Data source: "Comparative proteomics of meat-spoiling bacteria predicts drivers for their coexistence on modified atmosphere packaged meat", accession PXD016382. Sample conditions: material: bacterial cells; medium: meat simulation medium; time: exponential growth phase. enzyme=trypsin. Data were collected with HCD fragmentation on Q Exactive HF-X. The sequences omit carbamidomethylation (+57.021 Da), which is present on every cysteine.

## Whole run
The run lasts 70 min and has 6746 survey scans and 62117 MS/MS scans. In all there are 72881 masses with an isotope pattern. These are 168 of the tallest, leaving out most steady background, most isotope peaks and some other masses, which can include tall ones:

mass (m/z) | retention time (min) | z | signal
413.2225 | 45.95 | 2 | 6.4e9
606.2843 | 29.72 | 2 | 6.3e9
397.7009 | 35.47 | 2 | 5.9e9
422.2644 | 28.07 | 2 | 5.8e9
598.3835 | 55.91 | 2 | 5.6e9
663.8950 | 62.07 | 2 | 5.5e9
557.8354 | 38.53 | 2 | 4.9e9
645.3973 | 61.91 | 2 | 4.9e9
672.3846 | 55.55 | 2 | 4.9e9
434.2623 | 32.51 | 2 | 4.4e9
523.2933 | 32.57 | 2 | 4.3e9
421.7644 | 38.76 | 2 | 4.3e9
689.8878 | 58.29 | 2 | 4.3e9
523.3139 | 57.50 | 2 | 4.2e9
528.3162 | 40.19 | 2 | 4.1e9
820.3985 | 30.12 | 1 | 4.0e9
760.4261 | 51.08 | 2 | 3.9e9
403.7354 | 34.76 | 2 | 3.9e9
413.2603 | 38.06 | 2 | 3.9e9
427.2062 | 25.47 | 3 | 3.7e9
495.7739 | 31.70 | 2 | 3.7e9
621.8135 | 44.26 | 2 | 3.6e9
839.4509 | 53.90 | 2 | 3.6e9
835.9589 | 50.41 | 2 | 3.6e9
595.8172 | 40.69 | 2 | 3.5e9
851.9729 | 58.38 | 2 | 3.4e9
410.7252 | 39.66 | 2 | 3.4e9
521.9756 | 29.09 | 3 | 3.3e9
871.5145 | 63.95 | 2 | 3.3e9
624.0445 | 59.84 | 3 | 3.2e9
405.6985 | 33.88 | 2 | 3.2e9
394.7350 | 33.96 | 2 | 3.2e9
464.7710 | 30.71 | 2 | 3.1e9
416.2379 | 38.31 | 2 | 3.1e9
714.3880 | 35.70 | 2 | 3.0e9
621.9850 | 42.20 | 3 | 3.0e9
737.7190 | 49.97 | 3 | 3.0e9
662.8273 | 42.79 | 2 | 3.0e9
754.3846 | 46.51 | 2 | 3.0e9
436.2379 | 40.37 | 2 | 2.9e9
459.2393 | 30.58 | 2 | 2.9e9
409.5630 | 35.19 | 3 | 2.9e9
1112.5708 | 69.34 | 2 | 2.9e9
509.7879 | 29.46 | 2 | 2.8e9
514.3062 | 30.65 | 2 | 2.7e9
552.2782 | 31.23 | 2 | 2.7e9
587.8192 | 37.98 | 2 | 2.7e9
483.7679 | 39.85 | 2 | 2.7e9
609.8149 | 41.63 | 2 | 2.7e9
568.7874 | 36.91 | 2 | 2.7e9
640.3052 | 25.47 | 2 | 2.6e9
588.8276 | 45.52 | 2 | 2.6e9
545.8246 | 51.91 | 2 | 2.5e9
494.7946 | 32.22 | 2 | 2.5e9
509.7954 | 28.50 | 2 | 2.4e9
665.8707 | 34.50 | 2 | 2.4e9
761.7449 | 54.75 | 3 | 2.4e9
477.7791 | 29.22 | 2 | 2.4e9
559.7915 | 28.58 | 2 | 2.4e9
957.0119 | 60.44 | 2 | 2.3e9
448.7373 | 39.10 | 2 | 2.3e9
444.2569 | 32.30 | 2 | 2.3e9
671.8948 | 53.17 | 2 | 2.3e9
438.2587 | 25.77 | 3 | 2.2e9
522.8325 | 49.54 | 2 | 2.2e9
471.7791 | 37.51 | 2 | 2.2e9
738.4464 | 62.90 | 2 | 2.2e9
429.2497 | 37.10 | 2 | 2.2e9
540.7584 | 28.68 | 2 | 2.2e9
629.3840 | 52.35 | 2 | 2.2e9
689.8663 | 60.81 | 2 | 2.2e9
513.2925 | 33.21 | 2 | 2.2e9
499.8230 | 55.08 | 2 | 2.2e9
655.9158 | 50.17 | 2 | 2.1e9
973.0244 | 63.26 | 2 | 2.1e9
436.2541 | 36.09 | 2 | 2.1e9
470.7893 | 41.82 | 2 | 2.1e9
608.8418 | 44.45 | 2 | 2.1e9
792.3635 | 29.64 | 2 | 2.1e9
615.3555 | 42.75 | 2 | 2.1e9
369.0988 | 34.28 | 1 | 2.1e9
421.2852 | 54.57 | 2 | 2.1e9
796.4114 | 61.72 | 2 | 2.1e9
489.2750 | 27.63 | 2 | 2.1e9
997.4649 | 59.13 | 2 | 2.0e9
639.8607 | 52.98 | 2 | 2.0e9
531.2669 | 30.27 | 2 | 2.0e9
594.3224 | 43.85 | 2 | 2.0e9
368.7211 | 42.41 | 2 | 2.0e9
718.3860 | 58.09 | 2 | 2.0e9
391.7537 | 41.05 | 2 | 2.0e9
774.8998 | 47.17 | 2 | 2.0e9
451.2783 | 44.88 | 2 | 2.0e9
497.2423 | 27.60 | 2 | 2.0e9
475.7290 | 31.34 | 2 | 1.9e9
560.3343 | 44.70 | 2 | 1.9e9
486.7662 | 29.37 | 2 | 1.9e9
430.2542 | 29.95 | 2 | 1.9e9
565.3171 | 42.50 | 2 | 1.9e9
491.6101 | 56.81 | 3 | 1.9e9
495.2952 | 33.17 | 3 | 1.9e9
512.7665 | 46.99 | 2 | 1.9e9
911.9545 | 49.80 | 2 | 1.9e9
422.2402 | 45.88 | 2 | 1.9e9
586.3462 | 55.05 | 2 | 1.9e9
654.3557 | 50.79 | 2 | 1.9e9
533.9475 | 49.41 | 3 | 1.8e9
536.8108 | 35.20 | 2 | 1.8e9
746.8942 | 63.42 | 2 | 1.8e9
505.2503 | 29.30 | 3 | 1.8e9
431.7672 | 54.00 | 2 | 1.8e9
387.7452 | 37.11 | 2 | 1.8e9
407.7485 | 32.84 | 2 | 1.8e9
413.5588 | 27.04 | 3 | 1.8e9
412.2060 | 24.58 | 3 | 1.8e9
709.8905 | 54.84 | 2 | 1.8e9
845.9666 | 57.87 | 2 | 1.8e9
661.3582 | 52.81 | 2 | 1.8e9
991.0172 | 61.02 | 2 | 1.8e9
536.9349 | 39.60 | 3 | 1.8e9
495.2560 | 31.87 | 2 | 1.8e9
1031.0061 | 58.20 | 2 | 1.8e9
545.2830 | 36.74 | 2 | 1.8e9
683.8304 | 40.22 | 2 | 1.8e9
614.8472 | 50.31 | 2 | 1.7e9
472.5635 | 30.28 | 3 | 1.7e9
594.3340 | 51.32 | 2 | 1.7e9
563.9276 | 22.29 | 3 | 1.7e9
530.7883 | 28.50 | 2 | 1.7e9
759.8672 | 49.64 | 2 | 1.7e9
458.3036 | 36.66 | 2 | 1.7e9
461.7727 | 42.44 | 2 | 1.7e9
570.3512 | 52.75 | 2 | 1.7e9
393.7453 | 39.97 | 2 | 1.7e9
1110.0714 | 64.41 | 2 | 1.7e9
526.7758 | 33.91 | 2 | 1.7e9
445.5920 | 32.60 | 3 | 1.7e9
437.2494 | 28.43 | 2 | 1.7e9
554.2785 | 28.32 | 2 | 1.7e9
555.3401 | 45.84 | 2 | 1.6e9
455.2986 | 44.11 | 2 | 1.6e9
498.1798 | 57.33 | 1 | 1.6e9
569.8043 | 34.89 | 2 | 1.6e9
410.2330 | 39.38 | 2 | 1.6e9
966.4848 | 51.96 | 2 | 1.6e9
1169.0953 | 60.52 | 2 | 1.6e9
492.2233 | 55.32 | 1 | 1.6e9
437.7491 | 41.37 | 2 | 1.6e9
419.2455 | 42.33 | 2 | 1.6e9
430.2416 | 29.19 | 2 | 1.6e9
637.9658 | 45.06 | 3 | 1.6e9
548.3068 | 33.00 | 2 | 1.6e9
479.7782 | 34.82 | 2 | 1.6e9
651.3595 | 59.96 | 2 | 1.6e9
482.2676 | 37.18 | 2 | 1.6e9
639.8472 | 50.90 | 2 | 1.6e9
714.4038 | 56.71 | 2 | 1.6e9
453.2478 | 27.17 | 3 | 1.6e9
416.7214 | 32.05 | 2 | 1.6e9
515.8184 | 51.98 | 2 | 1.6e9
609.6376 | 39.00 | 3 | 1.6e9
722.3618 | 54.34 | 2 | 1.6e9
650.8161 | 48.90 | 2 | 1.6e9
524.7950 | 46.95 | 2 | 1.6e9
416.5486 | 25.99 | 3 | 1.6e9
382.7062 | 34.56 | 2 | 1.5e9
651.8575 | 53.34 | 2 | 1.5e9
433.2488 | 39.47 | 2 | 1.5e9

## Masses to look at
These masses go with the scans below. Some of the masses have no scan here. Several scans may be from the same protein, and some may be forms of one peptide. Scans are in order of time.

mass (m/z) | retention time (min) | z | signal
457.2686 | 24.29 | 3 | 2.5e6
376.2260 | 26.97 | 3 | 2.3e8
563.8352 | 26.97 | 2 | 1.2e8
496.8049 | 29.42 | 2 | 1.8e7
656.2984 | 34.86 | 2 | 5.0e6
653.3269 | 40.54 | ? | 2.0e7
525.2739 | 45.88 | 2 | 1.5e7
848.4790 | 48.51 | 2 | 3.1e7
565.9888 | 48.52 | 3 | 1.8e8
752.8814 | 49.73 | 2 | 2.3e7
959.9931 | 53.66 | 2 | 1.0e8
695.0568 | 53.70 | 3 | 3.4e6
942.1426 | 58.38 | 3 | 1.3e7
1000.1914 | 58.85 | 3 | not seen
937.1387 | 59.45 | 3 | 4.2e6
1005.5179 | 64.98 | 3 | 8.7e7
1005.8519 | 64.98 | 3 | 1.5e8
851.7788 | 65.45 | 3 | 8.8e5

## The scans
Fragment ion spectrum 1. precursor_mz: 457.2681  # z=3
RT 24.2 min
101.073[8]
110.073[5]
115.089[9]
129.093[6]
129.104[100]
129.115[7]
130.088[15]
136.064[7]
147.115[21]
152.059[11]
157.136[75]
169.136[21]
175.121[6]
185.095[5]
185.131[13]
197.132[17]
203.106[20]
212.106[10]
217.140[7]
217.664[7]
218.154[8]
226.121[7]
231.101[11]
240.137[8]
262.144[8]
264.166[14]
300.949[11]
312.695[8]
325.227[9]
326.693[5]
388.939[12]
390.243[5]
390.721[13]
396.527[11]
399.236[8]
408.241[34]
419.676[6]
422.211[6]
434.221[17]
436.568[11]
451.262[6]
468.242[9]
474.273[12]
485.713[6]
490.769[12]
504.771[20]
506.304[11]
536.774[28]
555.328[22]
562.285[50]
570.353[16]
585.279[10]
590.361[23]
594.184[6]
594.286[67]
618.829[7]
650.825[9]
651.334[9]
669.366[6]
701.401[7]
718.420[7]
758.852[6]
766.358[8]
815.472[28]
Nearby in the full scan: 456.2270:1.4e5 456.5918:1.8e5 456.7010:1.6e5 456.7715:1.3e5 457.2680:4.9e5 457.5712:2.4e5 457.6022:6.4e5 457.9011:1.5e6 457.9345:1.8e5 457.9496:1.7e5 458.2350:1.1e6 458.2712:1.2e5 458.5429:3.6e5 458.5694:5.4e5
Peptide candidates:
- TEKPVPQSLKDK 99%
Protein: CTP synthase (pyrG, A0A2R7ZW47)
Assignments: y1 = 147.115 | y2 = 262.144 | y3 = 390.243 | y5 = 590.361 | y6 = 718.420 | y7 = 815.472 | y7^2+ = 408.241 | y9^2+ = 506.304 | y10^2+ = 570.353 | b2 = 231.101 | b5 = 555.328 | b6^2+ = 326.693 | b7^2+ = 390.721 | y1-H2O = 129.104 | y1-NH3 = 130.088 | y6-NH3 = 701.401 | y7-H2O^2+ = 399.236 | a2 = 203.106 | p-H2O^3+ = 451.262 | int(KPV) = 325.227 | int(PQSLKD) = 669.366 | immonium Q = 101.073

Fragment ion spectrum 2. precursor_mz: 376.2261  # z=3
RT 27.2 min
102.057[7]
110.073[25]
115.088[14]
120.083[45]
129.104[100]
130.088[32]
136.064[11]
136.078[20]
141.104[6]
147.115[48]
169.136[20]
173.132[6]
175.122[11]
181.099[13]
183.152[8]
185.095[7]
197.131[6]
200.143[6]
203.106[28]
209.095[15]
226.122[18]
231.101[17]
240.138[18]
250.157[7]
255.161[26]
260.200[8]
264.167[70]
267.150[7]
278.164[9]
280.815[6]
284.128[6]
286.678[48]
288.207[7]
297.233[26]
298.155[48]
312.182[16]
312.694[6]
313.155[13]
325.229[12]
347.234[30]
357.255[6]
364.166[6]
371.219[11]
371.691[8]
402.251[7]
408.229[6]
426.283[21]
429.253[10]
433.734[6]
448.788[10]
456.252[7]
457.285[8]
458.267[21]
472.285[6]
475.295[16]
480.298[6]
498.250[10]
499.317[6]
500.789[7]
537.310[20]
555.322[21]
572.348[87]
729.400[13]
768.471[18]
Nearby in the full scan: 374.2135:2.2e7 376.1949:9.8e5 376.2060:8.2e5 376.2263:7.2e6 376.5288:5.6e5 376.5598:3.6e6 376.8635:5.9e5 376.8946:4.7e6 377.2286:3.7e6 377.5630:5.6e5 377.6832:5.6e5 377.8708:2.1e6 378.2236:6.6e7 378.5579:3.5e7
Against scan 1, this peptide measures about 243.13 Da lighter. Recurring here: that scan's b2, b5 and y1. Shifted by that mass, divided by the ion's charge: that scan's y5 to 347.234 (y3 here), y6 to 475.295 (y4 here), y7 to 572.348 (y5 here), y7^2+ to 286.678 (y5^2+ here), y10^2+ to 448.788 (y8^2+ here).
Peptide candidates:
- TEKPVPQSLK 99%
Protein: CTP synthase (pyrG, A0A2R7ZW47)
Assignments: y1 = 147.115 | y2 = 260.200 | y3 = 347.234 | y4 = 475.295 | y5 = 572.348 | y5^2+ = 286.678 | y7 = 768.471 | y8^2+ = 448.788 | b2 = 231.101 | b4 = 456.252 | b5 = 555.322 | b5^2+ = 278.164 | y1-H2O = 129.104 | y1-NH3 = 130.088 | y4-H2O = 457.285 | y4-NH3 = 458.267 | b5-H2O = 537.310 | a2 = 203.106 | int(PQS) = 313.155 | int(KPV) = 325.229 | immonium E = 102.057

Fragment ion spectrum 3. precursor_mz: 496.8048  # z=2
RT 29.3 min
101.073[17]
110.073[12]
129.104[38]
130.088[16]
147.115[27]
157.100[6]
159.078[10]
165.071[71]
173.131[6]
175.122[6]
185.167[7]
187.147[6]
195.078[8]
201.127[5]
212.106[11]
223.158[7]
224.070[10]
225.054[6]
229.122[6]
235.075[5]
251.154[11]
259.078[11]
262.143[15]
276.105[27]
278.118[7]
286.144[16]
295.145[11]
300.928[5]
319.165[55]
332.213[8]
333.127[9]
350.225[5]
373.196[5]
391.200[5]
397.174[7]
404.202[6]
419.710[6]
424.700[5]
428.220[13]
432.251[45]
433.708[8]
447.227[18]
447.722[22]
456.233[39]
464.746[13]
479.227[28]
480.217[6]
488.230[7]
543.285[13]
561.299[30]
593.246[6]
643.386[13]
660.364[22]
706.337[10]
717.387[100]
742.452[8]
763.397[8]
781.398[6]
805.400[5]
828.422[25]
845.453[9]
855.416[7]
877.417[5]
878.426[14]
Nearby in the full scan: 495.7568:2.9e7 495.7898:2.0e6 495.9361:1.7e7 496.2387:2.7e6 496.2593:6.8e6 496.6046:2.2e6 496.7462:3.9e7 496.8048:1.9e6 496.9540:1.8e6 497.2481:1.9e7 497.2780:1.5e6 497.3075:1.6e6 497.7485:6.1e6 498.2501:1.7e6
Peptide candidates:
- HLVPGTVAAK 45%
Protein: CTP synthase (pyrG, A0A2R7ZW47), if the peptide is right
Assignments: y1 = 147.115 | y7 = 643.386 | y8 = 742.452 | b2 = 251.154 | b3 = 350.225 | y1-H2O = 129.104 | y1-NH3 = 130.088 | y2-NH3 = 201.127 | b3-H2O = 332.213 | a2 = 223.158 | immonium H = 110.073

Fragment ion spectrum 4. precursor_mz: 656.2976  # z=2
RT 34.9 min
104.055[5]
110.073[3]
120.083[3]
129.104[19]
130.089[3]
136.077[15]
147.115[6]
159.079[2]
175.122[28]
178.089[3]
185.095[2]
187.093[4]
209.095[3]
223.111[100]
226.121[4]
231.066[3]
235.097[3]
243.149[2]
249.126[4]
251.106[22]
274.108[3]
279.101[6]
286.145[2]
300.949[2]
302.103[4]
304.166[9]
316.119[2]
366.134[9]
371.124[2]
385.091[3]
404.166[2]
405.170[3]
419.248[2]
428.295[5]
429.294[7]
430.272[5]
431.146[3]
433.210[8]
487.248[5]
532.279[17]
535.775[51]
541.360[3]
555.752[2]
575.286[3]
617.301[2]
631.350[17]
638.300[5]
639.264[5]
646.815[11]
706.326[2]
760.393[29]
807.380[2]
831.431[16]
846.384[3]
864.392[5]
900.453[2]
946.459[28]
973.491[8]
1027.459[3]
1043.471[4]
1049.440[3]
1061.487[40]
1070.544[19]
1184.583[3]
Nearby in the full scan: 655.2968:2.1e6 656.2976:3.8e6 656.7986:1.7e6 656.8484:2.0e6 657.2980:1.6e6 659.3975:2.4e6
Peptide candidates:
- SYDN[+0.9840]AEVVEER 99%
Protein: CTP synthase (pyrG, A0A2R7ZW47)
Assignments: y1 = 175.122 | y2 = 304.166 | y3 = 433.210 | y4 = 532.279 | y5 = 631.350 | y6 = 760.393 | y7 = 831.431 | y8 = 946.459 | y9 = 1061.487 | b2 = 251.106 | b3 = 366.134 | y9-H2O = 1043.471 | a2 = 223.111 | int(DN[+0.9840]) = 231.066 | int(YD) = 279.101 | int(DN[+0.9840]A) = 302.103 | int(N[+0.9840]AE) = 316.119 | int(DN[+0.9840]AE) = 431.146 | immonium Y = 136.077

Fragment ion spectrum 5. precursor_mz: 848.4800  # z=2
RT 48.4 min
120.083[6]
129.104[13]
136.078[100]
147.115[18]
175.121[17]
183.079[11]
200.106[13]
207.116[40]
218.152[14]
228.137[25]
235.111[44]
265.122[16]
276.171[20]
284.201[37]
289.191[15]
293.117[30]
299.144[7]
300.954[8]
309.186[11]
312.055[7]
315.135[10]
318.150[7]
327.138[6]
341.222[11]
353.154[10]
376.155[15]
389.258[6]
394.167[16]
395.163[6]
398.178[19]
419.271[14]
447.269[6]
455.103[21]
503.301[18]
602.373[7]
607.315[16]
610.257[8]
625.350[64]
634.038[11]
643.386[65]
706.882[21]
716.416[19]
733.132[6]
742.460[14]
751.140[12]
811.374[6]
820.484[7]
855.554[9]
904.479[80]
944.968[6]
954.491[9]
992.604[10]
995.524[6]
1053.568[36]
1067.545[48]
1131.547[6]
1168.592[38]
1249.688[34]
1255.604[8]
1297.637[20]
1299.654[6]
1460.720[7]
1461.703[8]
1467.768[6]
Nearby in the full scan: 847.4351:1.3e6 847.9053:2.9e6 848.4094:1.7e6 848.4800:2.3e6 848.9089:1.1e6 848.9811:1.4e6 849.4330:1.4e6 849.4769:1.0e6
Peptide candidates:
- LGLYPCHLVPGTVAAK 99%
Protein: CTP synthase (pyrG, A0A2R7ZW47)
Assignments: y1 = 147.115 | y2 = 218.152 | y3 = 289.191 | y7 = 643.386 | y8 = 742.460 | y10 = 992.604 | y12 = 1249.688 | y12^2+ = 625.350 | y13^2+ = 706.882 | b3 = 284.201 | b4 = 447.269 | b8 = 954.491 | b9 = 1053.568 | y1-H2O = 129.104 | y9-H2O^2+ = 419.271 | int(PCHLV) = 607.315 | immonium Y = 136.078
Probable co-eluting peptide: AYYETYGMNVNITR, charge 2, m/z 847.91; its peaks: y1 = 175.121 | b2 = 235.111 | y2 = 276.171 | y3 = 389.258 | b3 = 398.178 | y4 = 503.301 | y5 = 602.373 | y6 = 716.416 | y8 = 904.479 | y9 = 1067.545 | y10 = 1168.592 | y11 = 1297.637

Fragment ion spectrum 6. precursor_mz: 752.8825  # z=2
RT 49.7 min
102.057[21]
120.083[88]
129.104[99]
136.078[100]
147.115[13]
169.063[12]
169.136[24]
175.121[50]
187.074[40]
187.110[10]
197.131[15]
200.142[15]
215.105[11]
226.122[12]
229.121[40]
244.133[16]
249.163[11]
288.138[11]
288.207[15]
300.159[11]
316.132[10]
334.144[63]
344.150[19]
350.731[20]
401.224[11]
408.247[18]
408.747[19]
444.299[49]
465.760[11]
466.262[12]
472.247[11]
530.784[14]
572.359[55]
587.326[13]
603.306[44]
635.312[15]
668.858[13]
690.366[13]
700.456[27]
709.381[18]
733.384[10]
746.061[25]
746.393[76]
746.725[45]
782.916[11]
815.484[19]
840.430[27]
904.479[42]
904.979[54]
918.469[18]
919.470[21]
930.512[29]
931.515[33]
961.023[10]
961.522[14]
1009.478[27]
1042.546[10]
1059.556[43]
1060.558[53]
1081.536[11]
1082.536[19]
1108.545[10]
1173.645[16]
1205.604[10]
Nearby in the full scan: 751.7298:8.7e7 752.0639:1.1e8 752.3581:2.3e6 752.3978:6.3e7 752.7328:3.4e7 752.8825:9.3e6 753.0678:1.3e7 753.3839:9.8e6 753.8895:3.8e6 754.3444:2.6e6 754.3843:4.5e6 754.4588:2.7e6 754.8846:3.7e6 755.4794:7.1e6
Peptide candidates:
- LDAPVADM[+15.9949]TEWIK 90%
Protein: CTP synthase (pyrG, A0A2R7ZW47)
Assignments: y1 = 147.115 | y8 = 1009.478 | y9 = 1108.545 | y10 = 1205.604 | y10^2+ = 603.306 | b2 = 229.121 | b3 = 300.159 | y1-H2O = 129.104 | immonium E = 102.057
Probable co-eluting peptide: EGFIKDVEYIEDDKQGVIR, charge 3, m/z 751.73; its peaks: y1 = 175.121 | b2 = 187.074 | y2 = 288.207 | b3 = 334.144 | y4 = 444.299 | y5 = 572.359 | y6 = 700.456 | y7 = 815.484 | b8 = 918.469 | y8 = 930.512 | y9 = 1059.556 | b9 = 1081.536

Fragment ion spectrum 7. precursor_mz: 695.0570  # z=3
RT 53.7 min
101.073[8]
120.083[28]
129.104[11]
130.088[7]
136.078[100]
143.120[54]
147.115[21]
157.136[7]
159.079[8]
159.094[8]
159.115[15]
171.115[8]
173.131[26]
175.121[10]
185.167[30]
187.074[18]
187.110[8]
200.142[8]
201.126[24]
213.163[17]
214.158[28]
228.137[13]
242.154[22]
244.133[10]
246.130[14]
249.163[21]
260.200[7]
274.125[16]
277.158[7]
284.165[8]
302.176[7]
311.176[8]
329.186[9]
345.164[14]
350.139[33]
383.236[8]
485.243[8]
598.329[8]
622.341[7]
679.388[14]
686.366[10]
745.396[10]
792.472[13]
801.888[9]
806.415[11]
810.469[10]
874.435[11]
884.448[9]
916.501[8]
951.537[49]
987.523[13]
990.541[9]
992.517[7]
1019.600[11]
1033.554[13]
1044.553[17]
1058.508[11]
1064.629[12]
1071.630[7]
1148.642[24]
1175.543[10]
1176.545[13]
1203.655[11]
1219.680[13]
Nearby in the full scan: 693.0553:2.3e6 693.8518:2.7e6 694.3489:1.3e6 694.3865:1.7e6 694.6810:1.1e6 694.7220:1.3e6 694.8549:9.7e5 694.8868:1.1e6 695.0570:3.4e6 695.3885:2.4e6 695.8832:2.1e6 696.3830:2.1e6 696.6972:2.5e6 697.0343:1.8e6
Peptide candidates:
- GEYLGATVQVIPHITNEIK picked at isotope +1 90%
Protein: CTP synthase (pyrG, A0A2R7ZW47)
Assignments: y1 = 147.115 | y2 = 260.200 | y8 = 951.537 | y9 = 1064.629 | y15^2+ = 810.469 | b2 = 187.074 | b3 = 350.139 | y1-H2O = 129.104 | y1-NH3 = 130.088 | a2 = 159.079 | int(LGA) = 242.154 | int(TVQ-H2O) = 311.176 | int(TVQ) = 329.186 | immonium Q = 101.073 | immonium Y = 136.078

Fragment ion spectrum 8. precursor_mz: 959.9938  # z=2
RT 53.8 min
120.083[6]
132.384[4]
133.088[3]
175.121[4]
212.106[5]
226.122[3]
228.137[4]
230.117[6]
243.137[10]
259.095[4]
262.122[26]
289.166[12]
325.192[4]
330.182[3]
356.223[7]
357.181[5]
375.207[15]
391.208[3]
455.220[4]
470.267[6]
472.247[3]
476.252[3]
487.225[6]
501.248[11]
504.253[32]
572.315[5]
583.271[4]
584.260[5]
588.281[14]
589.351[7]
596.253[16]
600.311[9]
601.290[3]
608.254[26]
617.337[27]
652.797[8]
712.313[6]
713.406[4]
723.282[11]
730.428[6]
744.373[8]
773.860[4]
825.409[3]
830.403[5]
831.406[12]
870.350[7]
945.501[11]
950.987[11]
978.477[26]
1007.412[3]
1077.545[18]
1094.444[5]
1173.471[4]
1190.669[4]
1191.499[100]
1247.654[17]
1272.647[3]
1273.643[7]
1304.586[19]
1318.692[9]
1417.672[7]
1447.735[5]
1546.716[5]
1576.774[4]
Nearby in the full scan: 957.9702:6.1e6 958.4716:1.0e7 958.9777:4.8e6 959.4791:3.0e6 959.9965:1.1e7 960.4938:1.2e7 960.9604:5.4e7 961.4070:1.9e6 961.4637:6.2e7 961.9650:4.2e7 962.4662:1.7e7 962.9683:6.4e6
Peptide candidates:
- QTLEEAGLVFSGVSPDNR 99%
Protein: CTP synthase (pyrG, A0A2R7ZW47)
Assignments: y1 = 175.121 | y2 = 289.166 | y4 = 501.248 | y5 = 588.281 | y7 = 744.373 | y8 = 831.406 | y9 = 978.477 | y10 = 1077.545 | y12 = 1247.654 | y13 = 1318.692 | y14 = 1447.735 | y15 = 1576.774 | b2 = 230.117 | b4 = 472.247 | b5 = 601.290 | b2-H2O = 212.106 | b3-H2O = 325.192 | b4-NH3 = 455.220 | b5-NH3 = 584.260 | b8-NH3 = 825.409 | p-H2O^2+ = 950.987 | immonium F = 120.083

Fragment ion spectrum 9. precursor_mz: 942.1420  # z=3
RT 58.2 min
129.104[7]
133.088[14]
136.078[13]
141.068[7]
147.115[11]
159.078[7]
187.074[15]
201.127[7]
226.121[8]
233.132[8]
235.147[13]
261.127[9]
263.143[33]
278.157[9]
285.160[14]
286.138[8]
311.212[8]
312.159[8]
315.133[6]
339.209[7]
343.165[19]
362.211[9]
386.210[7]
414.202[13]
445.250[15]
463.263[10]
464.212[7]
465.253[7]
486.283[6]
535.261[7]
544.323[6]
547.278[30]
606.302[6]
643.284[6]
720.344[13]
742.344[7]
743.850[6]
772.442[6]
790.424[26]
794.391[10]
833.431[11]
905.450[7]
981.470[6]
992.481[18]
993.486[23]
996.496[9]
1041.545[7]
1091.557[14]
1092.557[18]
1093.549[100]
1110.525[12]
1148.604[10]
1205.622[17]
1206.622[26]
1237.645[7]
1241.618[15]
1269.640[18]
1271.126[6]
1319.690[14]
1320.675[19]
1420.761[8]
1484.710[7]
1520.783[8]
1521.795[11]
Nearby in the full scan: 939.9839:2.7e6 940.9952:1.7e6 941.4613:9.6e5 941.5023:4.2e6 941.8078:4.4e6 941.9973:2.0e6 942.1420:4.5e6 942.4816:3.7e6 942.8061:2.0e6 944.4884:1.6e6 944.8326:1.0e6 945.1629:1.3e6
Peptide candidates:
- ADVGADNVM[+15.9949]YIHTTLIPYLNAAGEMK picked at isotope +1 90%
- ADVGADNVMYIH[+15.9949]TTLIPYLNAAGEMK picked at isotope +1 5%
Protein: CTP synthase (pyrG, A0A2R7ZW47)
Assignments, taking the likeliest candidate: y1 = 147.115 | y2 = 278.157 | y5 = 535.261 | y6 = 606.302 | y7 = 720.344 | y8 = 833.431 | y9 = 996.496 | y10 = 1093.549 | y10^2+ = 547.278 | y11 = 1206.622 | y13 = 1420.761 | y14 = 1521.795 | y18^2+ = 1041.545 | y21^2+ = 1205.622 | y23^2+ = 1269.640 | b2 = 187.074 | b4 = 343.165 | b5 = 414.202 | b8 = 742.344 | y1-H2O = 129.104 | y2-NH3 = 261.127 | y23-CH4SO^2+ = 1237.645 | b12-NH3^2+ = 643.284 | b14-H2O^2+ = 743.850 | b17-H2O^2+ = 905.450 | a2 = 159.078 | a5 = 386.210 | immonium Y = 136.078

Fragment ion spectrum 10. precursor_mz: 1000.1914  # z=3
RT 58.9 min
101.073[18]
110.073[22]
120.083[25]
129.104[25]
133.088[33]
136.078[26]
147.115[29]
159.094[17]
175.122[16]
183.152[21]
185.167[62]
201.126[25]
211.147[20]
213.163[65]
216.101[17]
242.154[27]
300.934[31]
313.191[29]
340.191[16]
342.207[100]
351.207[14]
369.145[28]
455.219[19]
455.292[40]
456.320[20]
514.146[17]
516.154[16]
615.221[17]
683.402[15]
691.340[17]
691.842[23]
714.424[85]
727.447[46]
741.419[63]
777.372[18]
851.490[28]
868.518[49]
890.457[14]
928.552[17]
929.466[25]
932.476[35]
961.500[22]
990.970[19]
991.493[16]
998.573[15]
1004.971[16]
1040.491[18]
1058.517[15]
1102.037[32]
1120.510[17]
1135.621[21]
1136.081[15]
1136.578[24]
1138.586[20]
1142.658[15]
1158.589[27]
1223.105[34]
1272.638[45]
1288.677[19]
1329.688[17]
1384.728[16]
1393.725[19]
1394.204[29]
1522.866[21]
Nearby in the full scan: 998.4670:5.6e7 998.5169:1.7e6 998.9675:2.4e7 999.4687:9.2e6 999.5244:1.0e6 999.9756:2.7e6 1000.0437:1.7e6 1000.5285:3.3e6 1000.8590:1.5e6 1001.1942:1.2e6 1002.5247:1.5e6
Peptide candidates:
- LVEIVELSDHPFYVACQFHPELISR 90%
Protein: CTP synthase (pyrG, A0A2R7ZW47)
Assignments: y1 = 175.122 | y6 = 714.424 | y7 = 851.490 | y15^2+ = 932.476 | y17^2+ = 1058.517 | y18^2+ = 1102.037 | y19^2+ = 1158.589 | y20^2+ = 1223.105 | y21^2+ = 1272.638 | y23^3+ = 929.466 | b2 = 213.163 | b3 = 342.207 | b4 = 455.292 | b6 = 683.402 | b10 = 1135.621 | a2 = 185.167 | int(PEL) = 340.191 | immonium Q = 101.073 | immonium H = 110.073 | immonium F = 120.083 | immonium Y = 136.078

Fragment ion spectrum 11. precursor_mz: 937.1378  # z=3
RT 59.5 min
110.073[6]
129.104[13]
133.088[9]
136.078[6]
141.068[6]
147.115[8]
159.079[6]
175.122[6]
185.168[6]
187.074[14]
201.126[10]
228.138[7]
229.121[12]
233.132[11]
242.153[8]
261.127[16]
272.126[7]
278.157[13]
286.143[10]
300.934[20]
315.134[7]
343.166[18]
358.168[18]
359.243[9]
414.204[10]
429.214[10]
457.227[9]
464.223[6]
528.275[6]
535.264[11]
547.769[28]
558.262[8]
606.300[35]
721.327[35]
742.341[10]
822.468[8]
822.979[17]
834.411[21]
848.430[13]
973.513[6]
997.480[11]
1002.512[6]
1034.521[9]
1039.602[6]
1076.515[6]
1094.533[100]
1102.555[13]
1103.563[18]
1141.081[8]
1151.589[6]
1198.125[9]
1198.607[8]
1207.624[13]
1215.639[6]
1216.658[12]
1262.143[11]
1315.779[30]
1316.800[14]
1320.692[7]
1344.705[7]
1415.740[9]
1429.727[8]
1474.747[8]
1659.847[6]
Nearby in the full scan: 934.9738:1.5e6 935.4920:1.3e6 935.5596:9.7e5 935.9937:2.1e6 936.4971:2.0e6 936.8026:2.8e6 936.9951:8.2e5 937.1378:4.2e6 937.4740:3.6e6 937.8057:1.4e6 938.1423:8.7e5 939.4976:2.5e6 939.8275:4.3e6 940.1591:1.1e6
Peptide candidates:
- ADVGADNVMYIHTTLIPYLN[+0.9840]AAGEMK picked at isotope +1 90%
Protein: CTP synthase (pyrG, A0A2R7ZW47)
Assignments: y1 = 147.115 | y2 = 278.157 | y4 = 464.223 | y5 = 535.264 | y6 = 606.300 | y7 = 721.327 | y8 = 834.411 | y9 = 997.480 | y10 = 1094.533 | y10^2+ = 547.769 | y11 = 1207.624 | y12 = 1320.692 | y15 = 1659.847 | y23^2+ = 1262.143 | b2 = 187.074 | b3 = 286.143 | b4 = 343.166 | b5 = 414.204 | b8 = 742.341 | y1-H2O = 129.104 | y2-NH3 = 261.127 | y10-H2O = 1076.515 | a2 = 159.079 | int(LN[+0.9840]-CO) = 201.126 | int(VGA) = 228.138 | int(LN[+0.9840]) = 229.121 | int(DVG) = 272.126 | int(N[+0.9840]AAG) = 315.134 | immonium H = 110.073 | immonium Y = 136.078

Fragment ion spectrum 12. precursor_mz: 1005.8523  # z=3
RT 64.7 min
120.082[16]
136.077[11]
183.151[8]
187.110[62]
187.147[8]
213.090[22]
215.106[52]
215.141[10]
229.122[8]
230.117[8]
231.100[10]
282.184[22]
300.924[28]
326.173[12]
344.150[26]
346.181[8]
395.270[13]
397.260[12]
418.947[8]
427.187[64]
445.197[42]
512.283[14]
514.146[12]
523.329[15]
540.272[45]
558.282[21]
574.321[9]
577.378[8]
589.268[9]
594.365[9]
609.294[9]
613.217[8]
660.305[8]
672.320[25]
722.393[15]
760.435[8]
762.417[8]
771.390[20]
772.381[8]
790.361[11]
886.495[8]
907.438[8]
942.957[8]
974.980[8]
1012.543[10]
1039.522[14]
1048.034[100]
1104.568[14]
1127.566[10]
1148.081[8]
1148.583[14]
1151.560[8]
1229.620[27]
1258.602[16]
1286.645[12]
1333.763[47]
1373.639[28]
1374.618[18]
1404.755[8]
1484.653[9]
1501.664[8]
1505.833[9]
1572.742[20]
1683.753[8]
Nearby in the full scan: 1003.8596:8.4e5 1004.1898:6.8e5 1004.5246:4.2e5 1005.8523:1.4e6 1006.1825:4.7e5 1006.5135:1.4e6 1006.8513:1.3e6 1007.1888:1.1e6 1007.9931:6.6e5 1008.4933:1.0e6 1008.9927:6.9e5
Peptide candidates:
- DVETLYSIPLALQAQN[+0.9840]MDQIVCDHLK 99%
Protein: CTP synthase (pyrG, A0A2R7ZW47)
Assignments: y3 = 397.260 | y4 = 512.283 | y5 = 672.320 | y6 = 771.390 | y8 = 1012.543 | y9 = 1127.566 | y10 = 1258.602 | y11 = 1373.639 | y12 = 1501.664 | y13 = 1572.742 | y15^2+ = 907.438 | y16^2+ = 942.957 | y18^2+ = 1048.034 | y19^2+ = 1104.568 | y20^2+ = 1148.081 | y21^2+ = 1229.620 | b2 = 215.106 | b3 = 344.150 | b4 = 445.197 | b5 = 558.282 | y12-NH3 = 1484.653 | y14-NH3 = 1683.753 | y18-NH3^2+ = 1039.522 | b4-H2O = 427.187 | b5-H2O = 540.272 | b7-H2O = 790.361 | a2 = 187.110 | int(TL-CO) = 187.147 | int(ET-H2O) = 213.090 | int(TL) = 215.141 | int(VE) = 229.122 | int(ET) = 231.100 | int(PLA) = 282.184 | int(IPLA) = 395.270 | int(PLALQ) = 523.329 | int(PLALQA) = 594.365 | immonium Y = 136.077 | y20^2+ 13C = 1148.583

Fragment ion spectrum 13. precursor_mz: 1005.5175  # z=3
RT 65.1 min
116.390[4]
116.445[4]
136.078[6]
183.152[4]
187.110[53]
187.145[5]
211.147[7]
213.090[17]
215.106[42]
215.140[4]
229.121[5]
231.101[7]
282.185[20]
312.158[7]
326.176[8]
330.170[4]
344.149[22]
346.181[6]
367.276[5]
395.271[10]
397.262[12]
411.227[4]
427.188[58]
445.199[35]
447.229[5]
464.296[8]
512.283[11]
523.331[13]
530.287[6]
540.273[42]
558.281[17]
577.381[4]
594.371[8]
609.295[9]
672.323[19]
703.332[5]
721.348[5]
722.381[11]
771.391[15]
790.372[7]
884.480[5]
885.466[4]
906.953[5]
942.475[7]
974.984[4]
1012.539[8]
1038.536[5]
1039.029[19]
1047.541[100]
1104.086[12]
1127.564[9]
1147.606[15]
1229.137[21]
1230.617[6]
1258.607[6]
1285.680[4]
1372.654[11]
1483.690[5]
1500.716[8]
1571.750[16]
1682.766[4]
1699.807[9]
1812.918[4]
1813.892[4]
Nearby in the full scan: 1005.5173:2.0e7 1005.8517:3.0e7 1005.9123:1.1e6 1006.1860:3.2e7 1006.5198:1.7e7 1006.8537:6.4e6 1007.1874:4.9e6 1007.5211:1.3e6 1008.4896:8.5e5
Compared with scan 12, the neutral mass is about 1.00 Da lighter. Recurring here: scan 12's b4, b5, y3, y5, y6, y8, y9 and y10. Shifted by that mass, divided by the ion's charge: scan 12's y11 to 1372.654, y13 to 1571.750, y15^2+ to 906.953, y16^2+ to 942.475, y18^2+ to 1047.541.
Peptide candidates:
- DVETLYSIPLALQAQNMDQIVCDHLK 99%
Protein: CTP synthase (pyrG, A0A2R7ZW47)
Assignments: y3 = 397.262 | y5 = 672.323 | y6 = 771.391 | y7 = 884.480 | y8 = 1012.539 | y9 = 1127.564 | y10 = 1258.607 | y11 = 1372.654 | y12 = 1500.716 | y13 = 1571.750 | y14 = 1699.807 | y15 = 1812.918 | y15^2+ = 906.953 | y16^2+ = 942.475 | y18^2+ = 1047.541 | y19^2+ = 1104.086 | y20^2+ = 1147.606 | y21^2+ = 1229.137 | y22^2+ = 1285.680 | b2 = 215.106 | b3 = 344.149 | b4 = 445.199 | b5 = 558.281 | b6 = 721.348 | y12-NH3 = 1483.690 | y18-H2O^2+ = 1038.536 | y18-NH3^2+ = 1039.029 | b4-H2O = 427.188 | b5-H2O = 540.273 | b6-H2O = 703.332 | b7-H2O = 790.372 | a2 = 187.110 | a5 = 530.287 | int(IP-CO) = 183.152 | int(TL-CO) = 187.145 | int(IP) = 211.147 | int(ET-H2O) = 213.090 | int(TL) = 215.140 | int(VE) = 229.121 | int(ET) = 231.101 | int(PLA) = 282.185 | int(VET-H2O) = 312.158 | int(VET) = 330.170 | int(IPLA) = 395.271 | int(PLALQ) = 523.331 | int(PLALQA) = 594.371 | immonium Y = 136.078

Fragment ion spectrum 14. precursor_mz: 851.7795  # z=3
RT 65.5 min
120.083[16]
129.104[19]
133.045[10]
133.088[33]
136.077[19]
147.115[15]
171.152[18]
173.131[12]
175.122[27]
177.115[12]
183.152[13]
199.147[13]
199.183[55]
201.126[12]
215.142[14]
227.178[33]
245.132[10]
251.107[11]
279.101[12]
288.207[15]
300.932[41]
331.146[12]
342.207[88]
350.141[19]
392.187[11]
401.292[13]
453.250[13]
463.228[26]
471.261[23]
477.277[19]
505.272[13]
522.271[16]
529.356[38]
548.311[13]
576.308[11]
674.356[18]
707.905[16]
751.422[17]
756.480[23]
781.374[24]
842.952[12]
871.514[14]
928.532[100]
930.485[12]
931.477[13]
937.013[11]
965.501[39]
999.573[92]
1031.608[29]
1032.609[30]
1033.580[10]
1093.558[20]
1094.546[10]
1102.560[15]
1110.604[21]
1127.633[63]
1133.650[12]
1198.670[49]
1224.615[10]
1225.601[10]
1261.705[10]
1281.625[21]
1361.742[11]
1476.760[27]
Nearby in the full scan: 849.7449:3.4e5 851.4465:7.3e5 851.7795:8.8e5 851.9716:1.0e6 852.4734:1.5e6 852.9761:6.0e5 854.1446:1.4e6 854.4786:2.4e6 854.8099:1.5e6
Peptide candidates:
- ENKVPFLGICLGMQLACVEFAR picked at isotope +1 90%
Protein: CTP synthase (pyrG, A0A2R7ZW47)
Assignments: y1 = 175.122 | y4 = 522.271 | y6 = 781.374 | y8 = 965.501 | y9 = 1093.558 | y10 = 1224.615 | y11 = 1281.625 | b4 = 471.261 | b4-H2O = 453.250 | immonium F = 120.083 | immonium C(cam) = 133.045

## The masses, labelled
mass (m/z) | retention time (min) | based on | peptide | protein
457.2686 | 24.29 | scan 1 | TEKPVPQSLKDK | pyrG
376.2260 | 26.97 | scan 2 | TEKPVPQSLK | pyrG
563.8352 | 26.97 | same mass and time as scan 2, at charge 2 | TEKPVPQSLK | pyrG
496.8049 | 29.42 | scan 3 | HLVPGTVAAK (only a guess) | pyrG, if the peptide is right
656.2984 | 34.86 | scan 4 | SYDN[+0.9840]AEVVEER | pyrG
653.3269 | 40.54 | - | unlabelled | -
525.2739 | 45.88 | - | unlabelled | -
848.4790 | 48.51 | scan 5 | LGLYPCHLVPGTVAAK | pyrG
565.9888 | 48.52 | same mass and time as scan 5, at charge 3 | LGLYPCHLVPGTVAAK | pyrG
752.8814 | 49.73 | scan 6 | LDAPVADM[+15.9949]TEWIK | pyrG
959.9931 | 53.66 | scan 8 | QTLEEAGLVFSGVSPDNR | pyrG
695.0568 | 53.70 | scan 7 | GEYLGATVQVIPHITNEIK picked at isotope +1 | pyrG
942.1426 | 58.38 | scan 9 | ADVGADNVM[+15.9949]YIHTTLIPYLNAAGEMK picked at isotope +1 (site uncertain) | pyrG
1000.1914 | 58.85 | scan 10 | LVEIVELSDHPFYVACQFHPELISR | pyrG
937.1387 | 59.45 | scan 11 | ADVGADNVMYIHTTLIPYLN[+0.9840]AAGEMK picked at isotope +1 | pyrG
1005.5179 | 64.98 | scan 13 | DVETLYSIPLALQAQNMDQIVCDHLK | pyrG
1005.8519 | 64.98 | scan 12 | DVETLYSIPLALQAQN[+0.9840]MDQIVCDHLK | pyrG
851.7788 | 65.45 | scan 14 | ENKVPFLGICLGMQLACVEFAR picked at isotope +1 | pyrG

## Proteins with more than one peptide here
- Scans 1, 2, 4, 5, 6, 7, 8, 9, 10, 11, 12, 13 and 14: 11 peptides of CTP synthase (pyrG, A0A2R7ZW47). These scans cover residues 105-123, 163-188, 213-224, 241-279, 372-393, 433-459 and 472-514 of its 533 residues. Scan 3 may belong here too.